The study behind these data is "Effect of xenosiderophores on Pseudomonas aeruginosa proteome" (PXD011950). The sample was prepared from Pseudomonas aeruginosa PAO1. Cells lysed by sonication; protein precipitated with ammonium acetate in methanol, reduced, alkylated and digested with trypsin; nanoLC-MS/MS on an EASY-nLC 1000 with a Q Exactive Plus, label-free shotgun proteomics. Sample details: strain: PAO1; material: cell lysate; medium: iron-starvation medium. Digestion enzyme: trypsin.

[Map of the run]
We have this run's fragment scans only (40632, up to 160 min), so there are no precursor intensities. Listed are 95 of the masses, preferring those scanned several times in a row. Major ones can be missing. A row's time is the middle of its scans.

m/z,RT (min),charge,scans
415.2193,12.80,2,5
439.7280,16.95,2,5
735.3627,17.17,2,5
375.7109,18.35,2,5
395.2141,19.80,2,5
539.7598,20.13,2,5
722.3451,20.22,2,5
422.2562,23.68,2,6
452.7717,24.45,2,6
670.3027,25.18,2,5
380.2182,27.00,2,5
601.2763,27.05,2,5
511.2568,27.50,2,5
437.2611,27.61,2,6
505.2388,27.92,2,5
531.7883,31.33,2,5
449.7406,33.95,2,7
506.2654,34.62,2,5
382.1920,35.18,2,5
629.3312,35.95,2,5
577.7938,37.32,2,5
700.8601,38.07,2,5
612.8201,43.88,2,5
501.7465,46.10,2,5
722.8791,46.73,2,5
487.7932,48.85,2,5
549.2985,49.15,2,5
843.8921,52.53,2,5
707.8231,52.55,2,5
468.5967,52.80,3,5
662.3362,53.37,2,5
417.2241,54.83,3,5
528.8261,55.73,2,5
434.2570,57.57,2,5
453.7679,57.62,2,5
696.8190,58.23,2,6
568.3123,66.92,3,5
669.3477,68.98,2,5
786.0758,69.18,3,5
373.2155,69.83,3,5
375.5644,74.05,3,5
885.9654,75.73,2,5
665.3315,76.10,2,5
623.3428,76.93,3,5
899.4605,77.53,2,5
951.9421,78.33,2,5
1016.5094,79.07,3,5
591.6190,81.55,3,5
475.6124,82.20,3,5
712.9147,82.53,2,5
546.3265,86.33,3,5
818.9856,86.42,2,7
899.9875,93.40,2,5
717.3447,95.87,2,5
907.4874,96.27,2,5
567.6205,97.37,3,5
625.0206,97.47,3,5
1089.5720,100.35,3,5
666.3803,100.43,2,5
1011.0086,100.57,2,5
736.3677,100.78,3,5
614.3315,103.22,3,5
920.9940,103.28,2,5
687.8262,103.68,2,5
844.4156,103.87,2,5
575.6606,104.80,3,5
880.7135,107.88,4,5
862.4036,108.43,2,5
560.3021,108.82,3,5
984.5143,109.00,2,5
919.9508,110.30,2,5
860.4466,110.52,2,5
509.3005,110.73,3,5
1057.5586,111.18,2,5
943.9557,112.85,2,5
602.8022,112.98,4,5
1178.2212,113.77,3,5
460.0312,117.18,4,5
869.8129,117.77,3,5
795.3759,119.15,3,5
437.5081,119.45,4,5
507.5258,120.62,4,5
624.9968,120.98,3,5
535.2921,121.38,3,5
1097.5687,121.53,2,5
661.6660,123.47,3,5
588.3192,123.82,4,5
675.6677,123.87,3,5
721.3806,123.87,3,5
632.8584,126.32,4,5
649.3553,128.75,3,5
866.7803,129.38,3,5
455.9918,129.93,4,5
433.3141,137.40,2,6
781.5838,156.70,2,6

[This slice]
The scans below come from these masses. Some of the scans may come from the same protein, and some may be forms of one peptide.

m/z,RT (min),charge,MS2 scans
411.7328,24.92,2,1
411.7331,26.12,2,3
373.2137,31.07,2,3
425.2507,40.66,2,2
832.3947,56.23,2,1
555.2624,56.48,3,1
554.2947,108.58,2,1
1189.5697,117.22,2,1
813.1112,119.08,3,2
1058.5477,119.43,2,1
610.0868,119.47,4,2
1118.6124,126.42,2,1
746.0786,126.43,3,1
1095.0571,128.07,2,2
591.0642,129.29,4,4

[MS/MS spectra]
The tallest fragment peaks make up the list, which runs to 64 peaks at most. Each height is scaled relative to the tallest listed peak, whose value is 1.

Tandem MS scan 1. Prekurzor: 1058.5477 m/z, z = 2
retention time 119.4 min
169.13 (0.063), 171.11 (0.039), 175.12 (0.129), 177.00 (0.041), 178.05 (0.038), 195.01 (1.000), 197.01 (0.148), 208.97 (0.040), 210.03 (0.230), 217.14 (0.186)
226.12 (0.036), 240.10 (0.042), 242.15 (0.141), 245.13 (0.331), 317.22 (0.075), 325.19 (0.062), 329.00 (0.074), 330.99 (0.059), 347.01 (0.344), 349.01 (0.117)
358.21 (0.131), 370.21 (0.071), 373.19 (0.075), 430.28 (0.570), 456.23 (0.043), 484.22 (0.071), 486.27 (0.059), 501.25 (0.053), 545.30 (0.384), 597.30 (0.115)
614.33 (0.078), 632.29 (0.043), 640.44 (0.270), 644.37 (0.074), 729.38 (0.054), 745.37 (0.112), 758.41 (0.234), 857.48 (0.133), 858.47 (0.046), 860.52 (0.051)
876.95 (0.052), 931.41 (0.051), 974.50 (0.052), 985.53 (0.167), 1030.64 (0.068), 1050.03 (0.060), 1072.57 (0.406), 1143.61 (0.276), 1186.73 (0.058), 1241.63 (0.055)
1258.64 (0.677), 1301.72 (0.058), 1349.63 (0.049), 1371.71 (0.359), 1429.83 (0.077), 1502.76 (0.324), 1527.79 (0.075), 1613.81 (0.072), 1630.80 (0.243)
Fragment matches: none made
Proposed peptide: no reliable match

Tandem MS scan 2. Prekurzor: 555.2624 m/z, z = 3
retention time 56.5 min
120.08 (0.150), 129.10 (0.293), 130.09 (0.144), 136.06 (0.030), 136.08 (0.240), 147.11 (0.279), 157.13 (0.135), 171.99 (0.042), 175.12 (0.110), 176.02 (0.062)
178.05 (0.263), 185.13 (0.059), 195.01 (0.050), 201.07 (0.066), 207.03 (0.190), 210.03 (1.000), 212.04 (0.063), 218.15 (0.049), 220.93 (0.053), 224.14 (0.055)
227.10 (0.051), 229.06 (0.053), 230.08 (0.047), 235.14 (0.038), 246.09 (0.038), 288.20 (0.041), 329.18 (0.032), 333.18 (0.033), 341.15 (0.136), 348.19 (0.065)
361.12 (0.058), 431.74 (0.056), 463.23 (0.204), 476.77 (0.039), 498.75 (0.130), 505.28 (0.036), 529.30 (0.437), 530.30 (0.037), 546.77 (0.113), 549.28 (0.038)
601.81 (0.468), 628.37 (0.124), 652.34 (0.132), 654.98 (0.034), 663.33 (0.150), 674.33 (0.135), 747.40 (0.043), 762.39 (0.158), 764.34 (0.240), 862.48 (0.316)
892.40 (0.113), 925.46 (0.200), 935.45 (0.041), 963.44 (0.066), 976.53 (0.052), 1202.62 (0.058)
Fragment matches: 129.10 y1-H2O, 130.09 y1-NH3, 147.11 y1, 229.06 b2-NH3, 246.09 b2, 333.18 y3, 341.15 internal-PEN, 361.12 b3, 431.74 y8^2, 529.30 y5, 601.81 y11^2, 628.37 y6, 652.34 y12^2, 674.33 internal-PENPHV, 862.48 y8, 976.53 y9, 1202.62 y11
Proposed peptide: MNDTPENPHVPVGEK (prob. 0.99)

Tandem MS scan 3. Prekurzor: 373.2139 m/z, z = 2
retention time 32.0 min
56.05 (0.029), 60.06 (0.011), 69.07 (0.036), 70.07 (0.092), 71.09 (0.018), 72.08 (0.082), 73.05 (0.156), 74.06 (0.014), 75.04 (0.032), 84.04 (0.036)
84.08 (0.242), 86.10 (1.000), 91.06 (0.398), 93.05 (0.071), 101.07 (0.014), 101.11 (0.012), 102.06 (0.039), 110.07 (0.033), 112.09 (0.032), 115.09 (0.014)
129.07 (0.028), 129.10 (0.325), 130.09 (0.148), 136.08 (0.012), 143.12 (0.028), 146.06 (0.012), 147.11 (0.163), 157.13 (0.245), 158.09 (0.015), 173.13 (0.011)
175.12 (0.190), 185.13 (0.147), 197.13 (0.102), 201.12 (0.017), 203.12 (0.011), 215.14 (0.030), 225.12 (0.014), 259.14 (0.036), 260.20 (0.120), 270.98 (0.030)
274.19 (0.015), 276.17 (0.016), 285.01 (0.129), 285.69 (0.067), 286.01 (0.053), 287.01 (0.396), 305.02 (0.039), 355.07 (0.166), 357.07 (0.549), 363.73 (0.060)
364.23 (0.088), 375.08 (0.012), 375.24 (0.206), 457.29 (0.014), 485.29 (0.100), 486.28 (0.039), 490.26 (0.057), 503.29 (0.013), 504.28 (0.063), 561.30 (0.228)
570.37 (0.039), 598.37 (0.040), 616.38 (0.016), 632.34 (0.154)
Fragment matches: 72.08 immonium V, 74.06 immonium T, 86.10 immonium L/I, 112.09 immonium R-NH3, 157.13 a2, 158.09 y1-NH3, 175.12 y1, 185.13 b2, 259.14 y2-NH3, 276.17 y2, 375.24 y3, 490.26 y4, 561.30 y5, 632.34 y6
Proposed peptide: IAADVTR (prob. 0.95)

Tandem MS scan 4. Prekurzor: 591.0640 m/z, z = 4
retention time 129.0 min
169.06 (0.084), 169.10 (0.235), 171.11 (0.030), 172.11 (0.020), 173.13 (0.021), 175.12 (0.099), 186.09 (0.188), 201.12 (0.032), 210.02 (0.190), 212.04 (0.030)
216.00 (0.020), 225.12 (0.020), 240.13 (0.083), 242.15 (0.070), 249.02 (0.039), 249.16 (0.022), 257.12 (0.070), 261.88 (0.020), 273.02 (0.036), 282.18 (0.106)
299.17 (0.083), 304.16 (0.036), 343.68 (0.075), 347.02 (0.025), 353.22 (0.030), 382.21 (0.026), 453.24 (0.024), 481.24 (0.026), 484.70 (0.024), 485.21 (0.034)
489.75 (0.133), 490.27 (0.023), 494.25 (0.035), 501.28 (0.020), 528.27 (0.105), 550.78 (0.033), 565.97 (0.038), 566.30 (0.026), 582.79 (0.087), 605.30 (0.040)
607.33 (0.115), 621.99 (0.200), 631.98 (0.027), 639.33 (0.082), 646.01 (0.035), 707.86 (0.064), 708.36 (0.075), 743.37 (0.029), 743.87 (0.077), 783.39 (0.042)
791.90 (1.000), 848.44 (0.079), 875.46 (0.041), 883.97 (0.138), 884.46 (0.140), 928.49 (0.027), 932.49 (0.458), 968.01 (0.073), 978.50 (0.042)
Fragment matches: 169.10 internal-AP, 171.11 internal-GI, 175.12 y1, 186.09 internal-GQ, 240.13 internal-APA, 242.15 b3, 257.12 internal-GQA, 282.18 internal-PAL, 299.17 b4, 304.16 y2, 353.22 internal-APAL, 481.24 b6-NH3, 489.75 y7^2, 528.27 y13^3, 565.97 y14^3, 582.79 y9^2, 605.30 internal-PAHLAD, 621.99 y16^3, 639.33 y10^2, 707.86 y11^2, 708.36 y11^2+i, 743.37 y12^2, 783.39 y13-NH3^2, 791.90 y13^2, 848.44 y14^2, 875.46 y15-NH3^2, 883.97 y15^2, 932.49 y16^2, 968.01 y17^2, 978.50 y7
Proposed peptide: AGIGQAPALPAHLADLFEREER (prob. 0.99)

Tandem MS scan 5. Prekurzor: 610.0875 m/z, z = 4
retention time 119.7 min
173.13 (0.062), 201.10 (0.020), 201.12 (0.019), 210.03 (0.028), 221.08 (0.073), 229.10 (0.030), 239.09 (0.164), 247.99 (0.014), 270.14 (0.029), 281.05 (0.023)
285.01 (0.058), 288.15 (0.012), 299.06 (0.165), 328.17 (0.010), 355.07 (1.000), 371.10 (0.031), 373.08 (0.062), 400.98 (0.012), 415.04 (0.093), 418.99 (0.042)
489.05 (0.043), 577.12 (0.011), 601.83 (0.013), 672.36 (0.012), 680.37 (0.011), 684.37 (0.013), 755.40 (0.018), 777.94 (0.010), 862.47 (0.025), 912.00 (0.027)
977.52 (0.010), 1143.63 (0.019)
Fragment matches: 173.13 a2, 201.12 b2, 270.14 b3-H2O, 288.15 b3, 328.17 y6-NH3^2, 672.36 y6, 684.37 y19^3, 755.40 y14^2, 862.47 y16^2, 912.00 y17^2, 977.52 y18^2, 1143.63 y10
Proposed peptide: SLSVPMVTLGTAHPVKFPEAVEK (prob. 0.90)

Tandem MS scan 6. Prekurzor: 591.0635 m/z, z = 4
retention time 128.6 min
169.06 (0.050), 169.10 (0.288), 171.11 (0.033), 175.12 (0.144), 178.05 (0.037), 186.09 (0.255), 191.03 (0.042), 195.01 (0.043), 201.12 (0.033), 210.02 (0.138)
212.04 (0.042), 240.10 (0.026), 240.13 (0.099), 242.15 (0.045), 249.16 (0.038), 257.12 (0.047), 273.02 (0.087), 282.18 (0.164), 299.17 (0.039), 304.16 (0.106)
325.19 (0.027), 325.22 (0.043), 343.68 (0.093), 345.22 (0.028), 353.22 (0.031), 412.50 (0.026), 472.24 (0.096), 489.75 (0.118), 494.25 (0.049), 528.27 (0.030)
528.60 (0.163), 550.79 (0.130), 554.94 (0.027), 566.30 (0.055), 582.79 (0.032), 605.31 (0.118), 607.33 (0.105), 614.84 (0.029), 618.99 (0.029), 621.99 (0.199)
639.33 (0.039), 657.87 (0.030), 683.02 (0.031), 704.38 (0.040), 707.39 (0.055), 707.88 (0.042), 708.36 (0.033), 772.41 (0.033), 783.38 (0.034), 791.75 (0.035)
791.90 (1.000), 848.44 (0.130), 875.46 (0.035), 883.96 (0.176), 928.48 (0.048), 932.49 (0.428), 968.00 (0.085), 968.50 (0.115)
The same precursor as scan 4 and at about the same time. Shared peaks include scan 4's y10^2, y13^2, y13^3, y14^2, y15^2, y16^2, y16^3 and y17^2.
Fragment matches: 169.10 internal-AP, 171.11 internal-GI, 175.12 y1, 186.09 internal-GQ, 240.13 internal-APA, 242.15 b3, 257.12 internal-GQA, 282.18 internal-PAL, 299.17 b4, 304.16 y2, 353.22 internal-APAL, 472.24 y11^3, 489.75 y7^2, 528.27 y13^3, 582.79 y9^2, 605.31 internal-PAHLAD, 621.99 y16^3, 639.33 y10^2, 783.38 y13-NH3^2, 791.90 y13^2, 848.44 y14^2, 875.46 y15-NH3^2, 883.96 y15^2, 932.49 y16^2, 968.00 y17^2, 968.50 y17^2+i
Proposed peptide: AGIGQAPALPAHLADLFEREER (prob. 0.99)

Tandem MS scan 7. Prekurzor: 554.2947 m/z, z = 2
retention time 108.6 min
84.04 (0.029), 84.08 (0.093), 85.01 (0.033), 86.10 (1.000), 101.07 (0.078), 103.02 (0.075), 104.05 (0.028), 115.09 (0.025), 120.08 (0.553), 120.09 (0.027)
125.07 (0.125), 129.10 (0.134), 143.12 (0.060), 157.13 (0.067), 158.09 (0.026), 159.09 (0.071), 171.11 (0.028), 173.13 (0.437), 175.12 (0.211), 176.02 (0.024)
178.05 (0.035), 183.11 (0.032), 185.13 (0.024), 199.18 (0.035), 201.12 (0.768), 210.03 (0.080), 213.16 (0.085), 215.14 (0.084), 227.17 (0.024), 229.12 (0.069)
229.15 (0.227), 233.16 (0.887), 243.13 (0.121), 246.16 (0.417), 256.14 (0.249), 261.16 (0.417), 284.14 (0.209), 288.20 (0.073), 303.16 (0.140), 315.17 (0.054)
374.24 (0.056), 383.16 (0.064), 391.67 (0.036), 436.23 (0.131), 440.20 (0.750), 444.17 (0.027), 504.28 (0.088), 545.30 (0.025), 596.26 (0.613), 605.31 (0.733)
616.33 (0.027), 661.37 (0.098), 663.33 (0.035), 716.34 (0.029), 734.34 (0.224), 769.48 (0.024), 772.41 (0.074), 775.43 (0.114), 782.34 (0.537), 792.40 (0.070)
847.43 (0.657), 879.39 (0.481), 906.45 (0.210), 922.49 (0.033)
Fragment matches: 84.04 immonium E-H2O, 86.10 immonium L/I, 120.08 immonium F, 158.09 y1-NH3, 175.12 y1, 199.18 internal-IL-CO, 215.14 internal-LE-CO, 227.17 internal-IL, 233.16 a2, 243.13 internal-LE, 246.16 y2, 261.16 b2, 303.16 y5^2, 374.24 b3, 605.31 y5, 716.34 y6-H2O, 734.34 y6, 847.43 y7
Proposed peptide: FILEPFDAR (prob. 0.99)
Likely co-fragmented peptide: KITADSVGLGLTSELR [z=3] - 288.20 y2, 504.28 y4, 616.33 b6, 772.41 b8, 775.43 y7

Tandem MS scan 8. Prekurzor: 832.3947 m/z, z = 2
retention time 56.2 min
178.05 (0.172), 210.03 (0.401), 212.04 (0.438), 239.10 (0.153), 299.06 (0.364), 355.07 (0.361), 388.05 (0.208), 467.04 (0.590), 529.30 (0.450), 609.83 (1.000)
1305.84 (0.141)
Fragment matches: 529.30 y5
Proposed peptide: MNDTPENPHVPVGEK (prob. 0.60)

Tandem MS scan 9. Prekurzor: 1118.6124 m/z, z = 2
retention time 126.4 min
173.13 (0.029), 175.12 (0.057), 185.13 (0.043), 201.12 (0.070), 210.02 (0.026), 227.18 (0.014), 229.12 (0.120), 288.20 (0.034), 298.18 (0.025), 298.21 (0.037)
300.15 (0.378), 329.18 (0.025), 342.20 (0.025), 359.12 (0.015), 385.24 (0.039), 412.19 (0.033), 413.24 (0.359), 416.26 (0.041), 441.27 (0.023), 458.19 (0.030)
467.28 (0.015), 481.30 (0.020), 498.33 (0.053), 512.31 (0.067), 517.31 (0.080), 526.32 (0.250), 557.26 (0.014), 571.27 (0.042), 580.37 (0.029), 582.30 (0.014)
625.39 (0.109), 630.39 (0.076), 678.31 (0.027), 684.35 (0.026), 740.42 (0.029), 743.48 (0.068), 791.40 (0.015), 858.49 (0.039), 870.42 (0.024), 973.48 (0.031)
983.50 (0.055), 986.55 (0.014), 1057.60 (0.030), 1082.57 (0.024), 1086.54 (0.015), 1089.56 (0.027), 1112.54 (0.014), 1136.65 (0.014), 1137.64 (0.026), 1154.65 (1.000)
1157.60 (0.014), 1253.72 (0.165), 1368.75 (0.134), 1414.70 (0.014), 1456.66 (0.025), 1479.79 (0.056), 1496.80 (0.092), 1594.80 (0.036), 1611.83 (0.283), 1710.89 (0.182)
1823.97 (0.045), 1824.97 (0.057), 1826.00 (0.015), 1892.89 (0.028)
Fragment matches: 175.12 y1, 185.13 internal-LA, 201.12 a2, 227.18 internal-LL, 229.12 b2, 288.20 y2, 298.21 internal-LAL, 300.15 b3, 342.20 internal-DIL, 359.12 internal-DQD, 385.24 a4, 413.24 b4, 416.26 y3, 441.27 internal-LLVD, 458.19 internal-VDQD, 498.33 a5, 517.31 y4, 526.32 b5, 625.39 b6, 630.39 y5, 740.42 b7, 743.48 y6, 983.50 b9, 986.55 y8, 1057.60 y9, 1082.57 b10, 1136.65 y10-H2O, 1137.64 y10-NH3, 1154.65 y10, 1253.72 y11, 1368.75 y12, 1479.79 y13-NH3, 1496.80 y13, 1594.80 y14-NH3, 1611.83 y14, 1710.89 y15, 1823.97 y16, 1824.97 y16+i
Proposed peptide: DLALLVDQDVPAQDILTQIR (prob. 0.99)

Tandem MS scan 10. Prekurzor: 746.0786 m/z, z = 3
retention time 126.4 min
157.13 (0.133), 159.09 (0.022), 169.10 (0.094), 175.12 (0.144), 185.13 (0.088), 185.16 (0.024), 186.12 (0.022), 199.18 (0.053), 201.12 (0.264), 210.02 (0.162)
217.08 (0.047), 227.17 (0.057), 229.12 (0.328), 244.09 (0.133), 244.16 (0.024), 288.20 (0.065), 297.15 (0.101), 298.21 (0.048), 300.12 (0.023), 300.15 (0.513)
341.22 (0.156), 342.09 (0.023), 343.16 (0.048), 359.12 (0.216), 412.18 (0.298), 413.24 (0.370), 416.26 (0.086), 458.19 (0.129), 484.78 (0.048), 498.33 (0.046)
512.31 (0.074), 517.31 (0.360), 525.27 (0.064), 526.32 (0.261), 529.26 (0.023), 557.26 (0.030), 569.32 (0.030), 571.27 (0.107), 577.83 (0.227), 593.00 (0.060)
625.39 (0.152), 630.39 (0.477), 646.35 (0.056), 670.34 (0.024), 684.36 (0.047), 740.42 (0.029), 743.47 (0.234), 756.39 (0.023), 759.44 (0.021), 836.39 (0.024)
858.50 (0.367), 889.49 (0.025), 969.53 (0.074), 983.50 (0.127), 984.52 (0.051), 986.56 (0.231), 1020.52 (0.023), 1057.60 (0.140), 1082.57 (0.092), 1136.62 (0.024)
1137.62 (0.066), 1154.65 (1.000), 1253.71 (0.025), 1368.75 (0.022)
The same neutral mass as scan 9, at another charge and at about the same time. Recurring here: scan 9's y4, y5, y6, y8, y9, y10, y11 and y12.
Fragment matches: 157.13 internal-LA-CO, 169.10 internal-PA, 175.12 y1, 185.13 internal-LA, 199.18 internal-LL-CO, 201.12 a2, 227.17 internal-LL, 229.12 b2, 244.09 internal-DQ, 288.20 y2, 297.15 internal-PAQ, 298.21 internal-LAL, 300.15 b3, 343.16 internal-VDQ, 359.12 internal-DQD, 412.18 internal-PAQD, 413.24 b4, 416.26 y3, 458.19 internal-VDQD, 484.78 y8-H2O^2, 498.33 a5, 517.31 y4, 525.27 internal-PAQDI, 526.32 b5, 569.32 y10-NH3^2, 577.83 y10^2, 625.39 b6, 630.39 y5, 740.42 b7, 743.47 y6, 858.50 y7, 969.53 y8-NH3, 983.50 b9, 986.56 y8, 1057.60 y9, 1082.57 b10, 1137.62 y10-NH3, 1154.65 y10, 1253.71 y11, 1368.75 y12
Proposed peptide: DLALLVDQDVPAQDILTQIR (prob. 0.99)

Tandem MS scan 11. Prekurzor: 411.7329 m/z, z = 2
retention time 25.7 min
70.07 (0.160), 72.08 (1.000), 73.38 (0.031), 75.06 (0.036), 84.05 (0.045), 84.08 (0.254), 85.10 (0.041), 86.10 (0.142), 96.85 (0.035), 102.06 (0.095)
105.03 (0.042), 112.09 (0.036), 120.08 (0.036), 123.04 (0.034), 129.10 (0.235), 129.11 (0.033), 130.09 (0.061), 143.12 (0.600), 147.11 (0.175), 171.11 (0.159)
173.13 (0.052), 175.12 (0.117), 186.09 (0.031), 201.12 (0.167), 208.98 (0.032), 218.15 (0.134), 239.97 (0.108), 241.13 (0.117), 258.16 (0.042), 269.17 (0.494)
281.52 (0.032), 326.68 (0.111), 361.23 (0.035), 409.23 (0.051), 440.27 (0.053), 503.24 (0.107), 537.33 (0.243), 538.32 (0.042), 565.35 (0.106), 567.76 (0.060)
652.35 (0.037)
Fragment matches: 70.07 immonium P, 84.08 immonium K-NH3, 86.10 immonium L/I, 112.09 immonium R-NH3, 129.10 y1-H2O, 130.09 y1-NH3, 143.12 a2, 147.11 y1, 171.11 b2, 269.17 y4^2, 326.68 y5^2, 440.27 y3, 537.33 y4, 652.35 y5
Proposed peptide: GIDPHRK (prob. 0.95)

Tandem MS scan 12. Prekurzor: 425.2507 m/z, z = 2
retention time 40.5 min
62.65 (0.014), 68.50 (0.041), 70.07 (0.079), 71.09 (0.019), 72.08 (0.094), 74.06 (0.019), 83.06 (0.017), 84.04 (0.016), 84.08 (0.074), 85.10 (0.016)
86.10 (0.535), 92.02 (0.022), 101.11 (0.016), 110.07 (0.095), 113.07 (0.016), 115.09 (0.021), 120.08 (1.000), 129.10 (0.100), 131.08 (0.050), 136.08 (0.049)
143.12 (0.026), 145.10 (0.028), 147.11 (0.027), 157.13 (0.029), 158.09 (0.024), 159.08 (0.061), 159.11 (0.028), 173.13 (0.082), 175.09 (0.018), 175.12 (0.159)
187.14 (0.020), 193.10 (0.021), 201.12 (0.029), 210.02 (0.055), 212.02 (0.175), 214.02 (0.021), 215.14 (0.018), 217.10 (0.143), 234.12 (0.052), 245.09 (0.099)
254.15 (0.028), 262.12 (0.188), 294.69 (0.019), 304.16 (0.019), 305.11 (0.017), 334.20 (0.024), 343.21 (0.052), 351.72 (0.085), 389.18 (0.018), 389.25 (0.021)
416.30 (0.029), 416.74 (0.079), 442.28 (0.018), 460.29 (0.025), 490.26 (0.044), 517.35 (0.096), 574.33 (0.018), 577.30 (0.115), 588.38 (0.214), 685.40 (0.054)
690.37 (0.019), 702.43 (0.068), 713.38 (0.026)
Fragment matches: 74.06 immonium T, 84.08 immonium K-NH3, 86.10 immonium L/I, 101.11 immonium K, 120.08 immonium F, 129.10 y1-H2O, 147.11 y1, 187.14 internal-TL-CO, 215.14 internal-TL, 234.12 a2, 245.09 b2-NH3, 262.12 b2, 294.69 y5^2, 343.21 y6-NH3^2, 351.72 y6^2, 416.30 y3, 416.74 precursor-NH3^2, 442.28 internal-ATLR, 517.35 y4, 588.38 y5, 685.40 y6-NH3, 702.43 y6
Proposed peptide: FNATLRK (prob. 0.99)

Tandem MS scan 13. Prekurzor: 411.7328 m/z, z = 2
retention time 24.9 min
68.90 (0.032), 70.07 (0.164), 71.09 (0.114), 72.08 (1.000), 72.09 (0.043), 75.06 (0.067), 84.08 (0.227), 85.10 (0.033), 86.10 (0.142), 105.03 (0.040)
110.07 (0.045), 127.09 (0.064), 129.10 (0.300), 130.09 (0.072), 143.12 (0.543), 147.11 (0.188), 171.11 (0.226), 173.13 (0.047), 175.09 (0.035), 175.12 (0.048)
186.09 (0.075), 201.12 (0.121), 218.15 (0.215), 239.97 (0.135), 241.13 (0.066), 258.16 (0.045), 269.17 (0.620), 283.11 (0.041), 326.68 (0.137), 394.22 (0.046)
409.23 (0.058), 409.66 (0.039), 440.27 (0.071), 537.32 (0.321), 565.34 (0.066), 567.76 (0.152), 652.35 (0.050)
Same precursor as scan 11. Recurring here: that scan's b2, y1, y3, y4, y4^2, y5 and y5^2.
Fragment matches: 70.07 immonium P, 84.08 immonium K-NH3, 86.10 immonium L/I, 110.07 immonium H, 129.10 y1-H2O, 130.09 y1-NH3, 143.12 a2, 147.11 y1, 171.11 b2, 269.17 y4^2, 326.68 y5^2, 440.27 y3, 537.32 y4, 652.35 y5
Proposed peptide: GIDPHRK (prob. 0.95)

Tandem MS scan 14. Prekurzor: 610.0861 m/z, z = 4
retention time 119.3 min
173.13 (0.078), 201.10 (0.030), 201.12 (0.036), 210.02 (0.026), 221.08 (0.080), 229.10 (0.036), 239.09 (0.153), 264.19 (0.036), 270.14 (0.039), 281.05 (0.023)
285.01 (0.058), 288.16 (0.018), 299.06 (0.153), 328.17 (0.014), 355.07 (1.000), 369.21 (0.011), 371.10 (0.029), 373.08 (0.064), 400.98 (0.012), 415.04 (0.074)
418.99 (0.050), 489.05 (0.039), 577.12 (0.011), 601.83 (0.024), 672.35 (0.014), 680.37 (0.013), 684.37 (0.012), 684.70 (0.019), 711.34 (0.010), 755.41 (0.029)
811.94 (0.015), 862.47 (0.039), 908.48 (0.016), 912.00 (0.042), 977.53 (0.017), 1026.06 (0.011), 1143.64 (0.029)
The same precursor as scan 5 and at about the same time. Shared peaks include scan 5's b3, y6, y10, y14^2, y16^2, y17^2, y18^2 and y19^3.
Fragment matches: 173.13 a2, 201.12 b2, 270.14 b3-H2O, 288.16 b3, 328.17 y6-NH3^2, 369.21 b4-H2O, 672.35 y6, 684.37 y19^3, 684.70 y19^3+i, 755.41 y14^2, 811.94 y15^2, 862.47 y16^2, 912.00 y17^2, 977.53 y18^2, 1026.06 y19^2, 1143.64 y10
Proposed peptide: SLSVPMVTLGTAHPVKFPEAVEK (prob. 0.90)

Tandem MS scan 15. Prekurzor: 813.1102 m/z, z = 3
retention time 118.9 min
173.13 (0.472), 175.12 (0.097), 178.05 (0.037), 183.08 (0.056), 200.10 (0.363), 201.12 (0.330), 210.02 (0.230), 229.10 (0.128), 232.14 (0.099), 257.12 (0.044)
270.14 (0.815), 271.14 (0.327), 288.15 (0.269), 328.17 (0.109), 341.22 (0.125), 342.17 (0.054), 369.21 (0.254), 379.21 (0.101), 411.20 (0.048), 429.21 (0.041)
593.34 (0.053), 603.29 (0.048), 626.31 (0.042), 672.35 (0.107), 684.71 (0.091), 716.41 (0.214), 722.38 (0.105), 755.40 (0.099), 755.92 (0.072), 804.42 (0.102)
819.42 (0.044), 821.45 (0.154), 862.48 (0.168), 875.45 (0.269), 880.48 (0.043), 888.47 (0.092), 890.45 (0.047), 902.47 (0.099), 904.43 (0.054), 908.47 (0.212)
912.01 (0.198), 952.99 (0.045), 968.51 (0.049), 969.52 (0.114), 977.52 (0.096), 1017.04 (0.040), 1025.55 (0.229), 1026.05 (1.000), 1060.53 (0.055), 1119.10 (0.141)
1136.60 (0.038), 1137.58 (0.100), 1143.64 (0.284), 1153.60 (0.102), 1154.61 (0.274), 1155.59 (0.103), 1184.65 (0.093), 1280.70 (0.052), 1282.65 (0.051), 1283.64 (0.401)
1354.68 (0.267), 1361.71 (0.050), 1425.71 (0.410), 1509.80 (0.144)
Same neutral mass as scan 14, at another charge and at about the same time. Shared peaks include scan 14's b3, y6, y10, y14^2, y16^2, y17^2, y18^2 and y19^2.
Fragment matches: 173.13 a2, 201.12 b2, 229.10 internal-PM, 270.14 b3-H2O, 288.15 b3, 328.17 y6-NH3^2, 369.21 b4-H2O, 429.21 internal-PMVT, 672.35 y6, 755.40 y14^2, 819.42 y7, 862.48 y16^2, 912.01 y17^2, 968.51 y18-H2O^2, 977.52 y18^2, 1017.04 y19-H2O^2, 1026.05 y19^2, 1119.10 y21^2, 1143.64 y10, 1280.70 y11, 1509.80 y14
Proposed peptide: SLSVPMVTLGTAHPVKFPEAVEK (prob. 0.99)

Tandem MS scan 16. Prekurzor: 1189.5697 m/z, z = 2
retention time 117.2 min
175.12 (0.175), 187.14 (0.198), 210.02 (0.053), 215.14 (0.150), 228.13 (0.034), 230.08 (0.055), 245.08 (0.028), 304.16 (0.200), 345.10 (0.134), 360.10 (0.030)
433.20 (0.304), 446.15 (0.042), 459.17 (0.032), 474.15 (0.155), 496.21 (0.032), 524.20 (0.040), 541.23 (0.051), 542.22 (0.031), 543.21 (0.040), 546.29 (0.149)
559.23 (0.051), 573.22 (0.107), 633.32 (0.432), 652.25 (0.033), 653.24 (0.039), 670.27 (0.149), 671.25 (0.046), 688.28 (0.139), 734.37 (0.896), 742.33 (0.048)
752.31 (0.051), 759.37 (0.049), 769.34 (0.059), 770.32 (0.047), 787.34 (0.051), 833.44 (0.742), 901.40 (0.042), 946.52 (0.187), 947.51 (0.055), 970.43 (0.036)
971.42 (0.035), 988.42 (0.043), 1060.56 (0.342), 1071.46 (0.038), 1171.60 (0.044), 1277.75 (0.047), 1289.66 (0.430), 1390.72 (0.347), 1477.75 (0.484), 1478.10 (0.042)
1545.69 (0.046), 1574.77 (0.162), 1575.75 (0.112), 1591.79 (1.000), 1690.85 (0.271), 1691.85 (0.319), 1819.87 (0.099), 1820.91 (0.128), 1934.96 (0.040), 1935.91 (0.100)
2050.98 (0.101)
Fragment matches: 175.12 y1, 187.14 a2, 215.14 b2, 228.13 internal-LN, 230.08 internal-ND, 245.08 internal-DE, 304.16 y2, 345.10 internal-NDD, 360.10 internal-DDE, 433.20 y3, 459.17 internal-DDEV, 474.15 internal-NDDE, 541.23 b5-H2O, 546.29 y4, 559.23 b5, 633.32 y5, 670.27 b6-H2O, 671.25 b6-NH3, 688.28 b6, 734.37 y6, 769.34 b7-H2O, 770.32 b7-NH3, 787.34 b7, 833.44 y7, 901.40 b8, 946.52 y8, 988.42 b9, 1060.56 y9, 1071.46 b10-H2O, 1171.60 y10-NH3, 1289.66 y11, 1390.72 y12, 1477.75 y13, 1545.69 b14, 1574.77 y14-NH3, 1591.79 y14, 1690.85 y15, 1691.85 y15+i
Proposed peptide: TLNDDEVNSTTQNIVTSLEER (prob. 0.99)

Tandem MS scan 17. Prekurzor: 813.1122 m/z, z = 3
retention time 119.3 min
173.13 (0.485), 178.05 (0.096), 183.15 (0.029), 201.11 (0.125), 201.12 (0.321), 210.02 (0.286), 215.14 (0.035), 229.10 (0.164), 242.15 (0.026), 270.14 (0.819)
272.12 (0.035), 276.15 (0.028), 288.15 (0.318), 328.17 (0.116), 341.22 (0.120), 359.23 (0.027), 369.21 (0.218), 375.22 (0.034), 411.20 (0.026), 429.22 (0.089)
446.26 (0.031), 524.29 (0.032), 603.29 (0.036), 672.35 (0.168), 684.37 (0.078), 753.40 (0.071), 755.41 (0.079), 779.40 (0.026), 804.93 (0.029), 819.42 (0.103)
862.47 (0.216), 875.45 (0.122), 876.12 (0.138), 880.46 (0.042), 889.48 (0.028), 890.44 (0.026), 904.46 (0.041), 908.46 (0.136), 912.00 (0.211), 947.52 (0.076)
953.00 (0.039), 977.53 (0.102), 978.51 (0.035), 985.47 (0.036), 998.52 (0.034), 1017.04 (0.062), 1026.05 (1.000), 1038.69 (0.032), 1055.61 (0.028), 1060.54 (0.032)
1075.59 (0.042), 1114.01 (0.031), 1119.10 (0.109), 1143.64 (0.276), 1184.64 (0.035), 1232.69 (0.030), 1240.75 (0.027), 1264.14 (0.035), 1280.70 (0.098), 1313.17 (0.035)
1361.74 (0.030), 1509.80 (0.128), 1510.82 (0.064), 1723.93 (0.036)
Same neutral mass as scan 14, at another charge and at about the same time. The peaks in common include scan 14's b3, y6, y10, y14^2, y16^2, y17^2, y18^2 and y19^2.
Fragment matches: 173.13 a2, 201.11 internal-PM-CO, 201.12 b2, 215.14 internal-TL, 229.10 internal-PM, 270.14 b3-H2O, 276.15 y2, 288.15 b3, 328.17 y6-NH3^2, 369.21 b4-H2O, 375.22 y3, 429.22 internal-PMVT, 446.26 y4, 672.35 y6, 755.41 y14^2, 819.42 y7, 862.47 y16^2, 912.00 y17^2, 947.52 y8, 977.53 y18^2, 1017.04 y19-H2O^2, 1026.05 y19^2, 1075.59 y20^2, 1119.10 y21^2, 1143.64 y10, 1280.70 y11, 1509.80 y14, 1723.93 y16
Proposed peptide: SLSVPMVTLGTAHPVKFPEAVEK (prob. 0.99)

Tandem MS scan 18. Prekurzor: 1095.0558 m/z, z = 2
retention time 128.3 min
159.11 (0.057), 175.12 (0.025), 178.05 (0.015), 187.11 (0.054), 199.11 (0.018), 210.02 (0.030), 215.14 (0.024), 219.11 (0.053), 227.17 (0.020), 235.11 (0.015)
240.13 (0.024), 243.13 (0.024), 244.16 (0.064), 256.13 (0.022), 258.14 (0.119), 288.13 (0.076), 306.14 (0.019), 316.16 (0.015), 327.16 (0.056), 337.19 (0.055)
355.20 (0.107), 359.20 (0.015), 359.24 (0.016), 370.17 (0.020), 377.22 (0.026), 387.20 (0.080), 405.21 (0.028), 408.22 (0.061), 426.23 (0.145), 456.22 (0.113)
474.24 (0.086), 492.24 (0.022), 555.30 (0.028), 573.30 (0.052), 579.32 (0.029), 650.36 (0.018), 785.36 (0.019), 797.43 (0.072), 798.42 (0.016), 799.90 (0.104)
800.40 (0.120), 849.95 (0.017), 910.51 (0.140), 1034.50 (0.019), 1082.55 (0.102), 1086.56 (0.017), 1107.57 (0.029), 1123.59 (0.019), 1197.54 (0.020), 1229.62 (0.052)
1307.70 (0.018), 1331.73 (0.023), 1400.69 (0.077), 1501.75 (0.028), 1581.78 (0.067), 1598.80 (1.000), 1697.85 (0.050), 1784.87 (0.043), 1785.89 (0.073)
Fragment matches: 159.11 a2, 175.12 y1, 187.11 b2, 199.11 internal-PT, 219.11 internal-AF, 235.11 internal-FS, 240.13 b3-H2O, 256.13 internal-PTG, 258.14 b3, 288.13 internal-AFS-H2O, 306.14 internal-AFS, 355.20 internal-VPTG, 359.24 y3, 370.17 internal-PTGN, 377.22 a4, 387.20 b4-H2O, 405.21 b4, 474.24 b5-H2O, 492.24 b5, 573.30 b6-H2O, 579.32 y5, 650.36 y6, 797.43 y7, 799.90 y15^2, 800.40 y15^2+i, 910.51 y8, 1082.55 y10, 1229.62 y11, 1400.69 y13, 1501.75 y14, 1581.78 y15-NH3, 1598.80 y15, 1697.85 y16, 1784.87 y17, 1785.89 y17+i
Proposed peptide: SVAFSVPTGNFGDIFAGYLAR (prob. 0.99)

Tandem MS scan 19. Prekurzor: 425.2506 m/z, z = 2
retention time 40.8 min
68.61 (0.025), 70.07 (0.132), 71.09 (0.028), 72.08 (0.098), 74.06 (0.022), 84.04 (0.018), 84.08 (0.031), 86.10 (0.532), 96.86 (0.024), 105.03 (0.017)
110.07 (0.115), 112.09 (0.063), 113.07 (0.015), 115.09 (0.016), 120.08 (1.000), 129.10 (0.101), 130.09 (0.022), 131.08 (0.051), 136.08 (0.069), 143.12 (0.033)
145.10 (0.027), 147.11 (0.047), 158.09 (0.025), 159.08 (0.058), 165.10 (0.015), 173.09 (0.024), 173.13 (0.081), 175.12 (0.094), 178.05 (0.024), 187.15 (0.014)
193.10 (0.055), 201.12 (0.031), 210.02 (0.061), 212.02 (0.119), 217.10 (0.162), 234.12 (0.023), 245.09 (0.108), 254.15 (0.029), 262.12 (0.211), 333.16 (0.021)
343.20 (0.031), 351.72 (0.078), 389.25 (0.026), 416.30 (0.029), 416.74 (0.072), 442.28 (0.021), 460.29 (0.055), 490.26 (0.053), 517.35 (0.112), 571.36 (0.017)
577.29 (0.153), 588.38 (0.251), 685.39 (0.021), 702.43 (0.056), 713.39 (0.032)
The same precursor as scan 12 and at about the same time. The peaks in common include scan 12's b2, y1, y3, y4, y5, y6 and y6^2.
Fragment matches: 74.06 immonium T, 84.08 immonium K-NH3, 86.10 immonium L/I, 112.09 immonium R-NH3, 120.08 immonium F, 129.10 y1-H2O, 130.09 y1-NH3, 145.10 internal-AT-CO, 147.11 y1, 173.09 internal-AT, 234.12 a2, 245.09 b2-NH3, 262.12 b2, 333.16 b3, 343.20 y6-NH3^2, 351.72 y6^2, 416.30 y3, 416.74 precursor-NH3^2, 517.35 y4, 571.36 y5-NH3, 588.38 y5, 685.39 y6-NH3, 702.43 y6
Proposed peptide: FNATLRK (prob. 0.99)

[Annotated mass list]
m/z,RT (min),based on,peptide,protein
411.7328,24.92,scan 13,GIDPHRK,pheT
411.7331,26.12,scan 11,GIDPHRK,pheT
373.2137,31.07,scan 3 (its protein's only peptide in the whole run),IAADVTR,Probable chemotaxis transducer (Q9I2H4) (rests on one peptide)
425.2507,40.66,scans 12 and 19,FNATLRK,pheT
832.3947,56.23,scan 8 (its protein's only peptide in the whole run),MNDTPENPHVPVGEK (uncertain),"rluB, if the peptide is right (rests on one peptide)"
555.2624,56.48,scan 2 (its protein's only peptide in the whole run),MNDTPENPHVPVGEK,rluB (rests on one peptide)
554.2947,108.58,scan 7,FILEPFDAR,PhoH-like protein (Q9HX38)
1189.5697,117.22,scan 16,TLNDDEVNSTTQNIVTSLEER,pheT
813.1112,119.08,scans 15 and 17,SLSVPMVTLGTAHPVKFPEAVEK,thrC
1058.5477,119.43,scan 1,unknown,-
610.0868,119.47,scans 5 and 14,SLSVPMVTLGTAHPVKFPEAVEK,thrC
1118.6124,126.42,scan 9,DLALLVDQDVPAQDILTQIR,pheT
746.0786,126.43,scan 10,DLALLVDQDVPAQDILTQIR,pheT
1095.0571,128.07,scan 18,SVAFSVPTGNFGDIFAGYLAR,thrC
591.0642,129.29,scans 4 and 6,AGIGQAPALPAHLADLFEREER,thrC

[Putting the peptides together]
- Scans 4, 5, 6, 14, 15, 17 and 18: 3 peptides of Threonine synthase (thrC, P29363). These scans cover residues 247-267 and 400-444 of its 469 residues.
- Scans 9, 10, 11, 12, 13, 16 and 19: 4 peptides of Phenylalanine--tRNA ligase beta subunit (pheT, Q9I0A4). These scans cover residues 706-725, 745-751 and 765-792 of its 792 residues.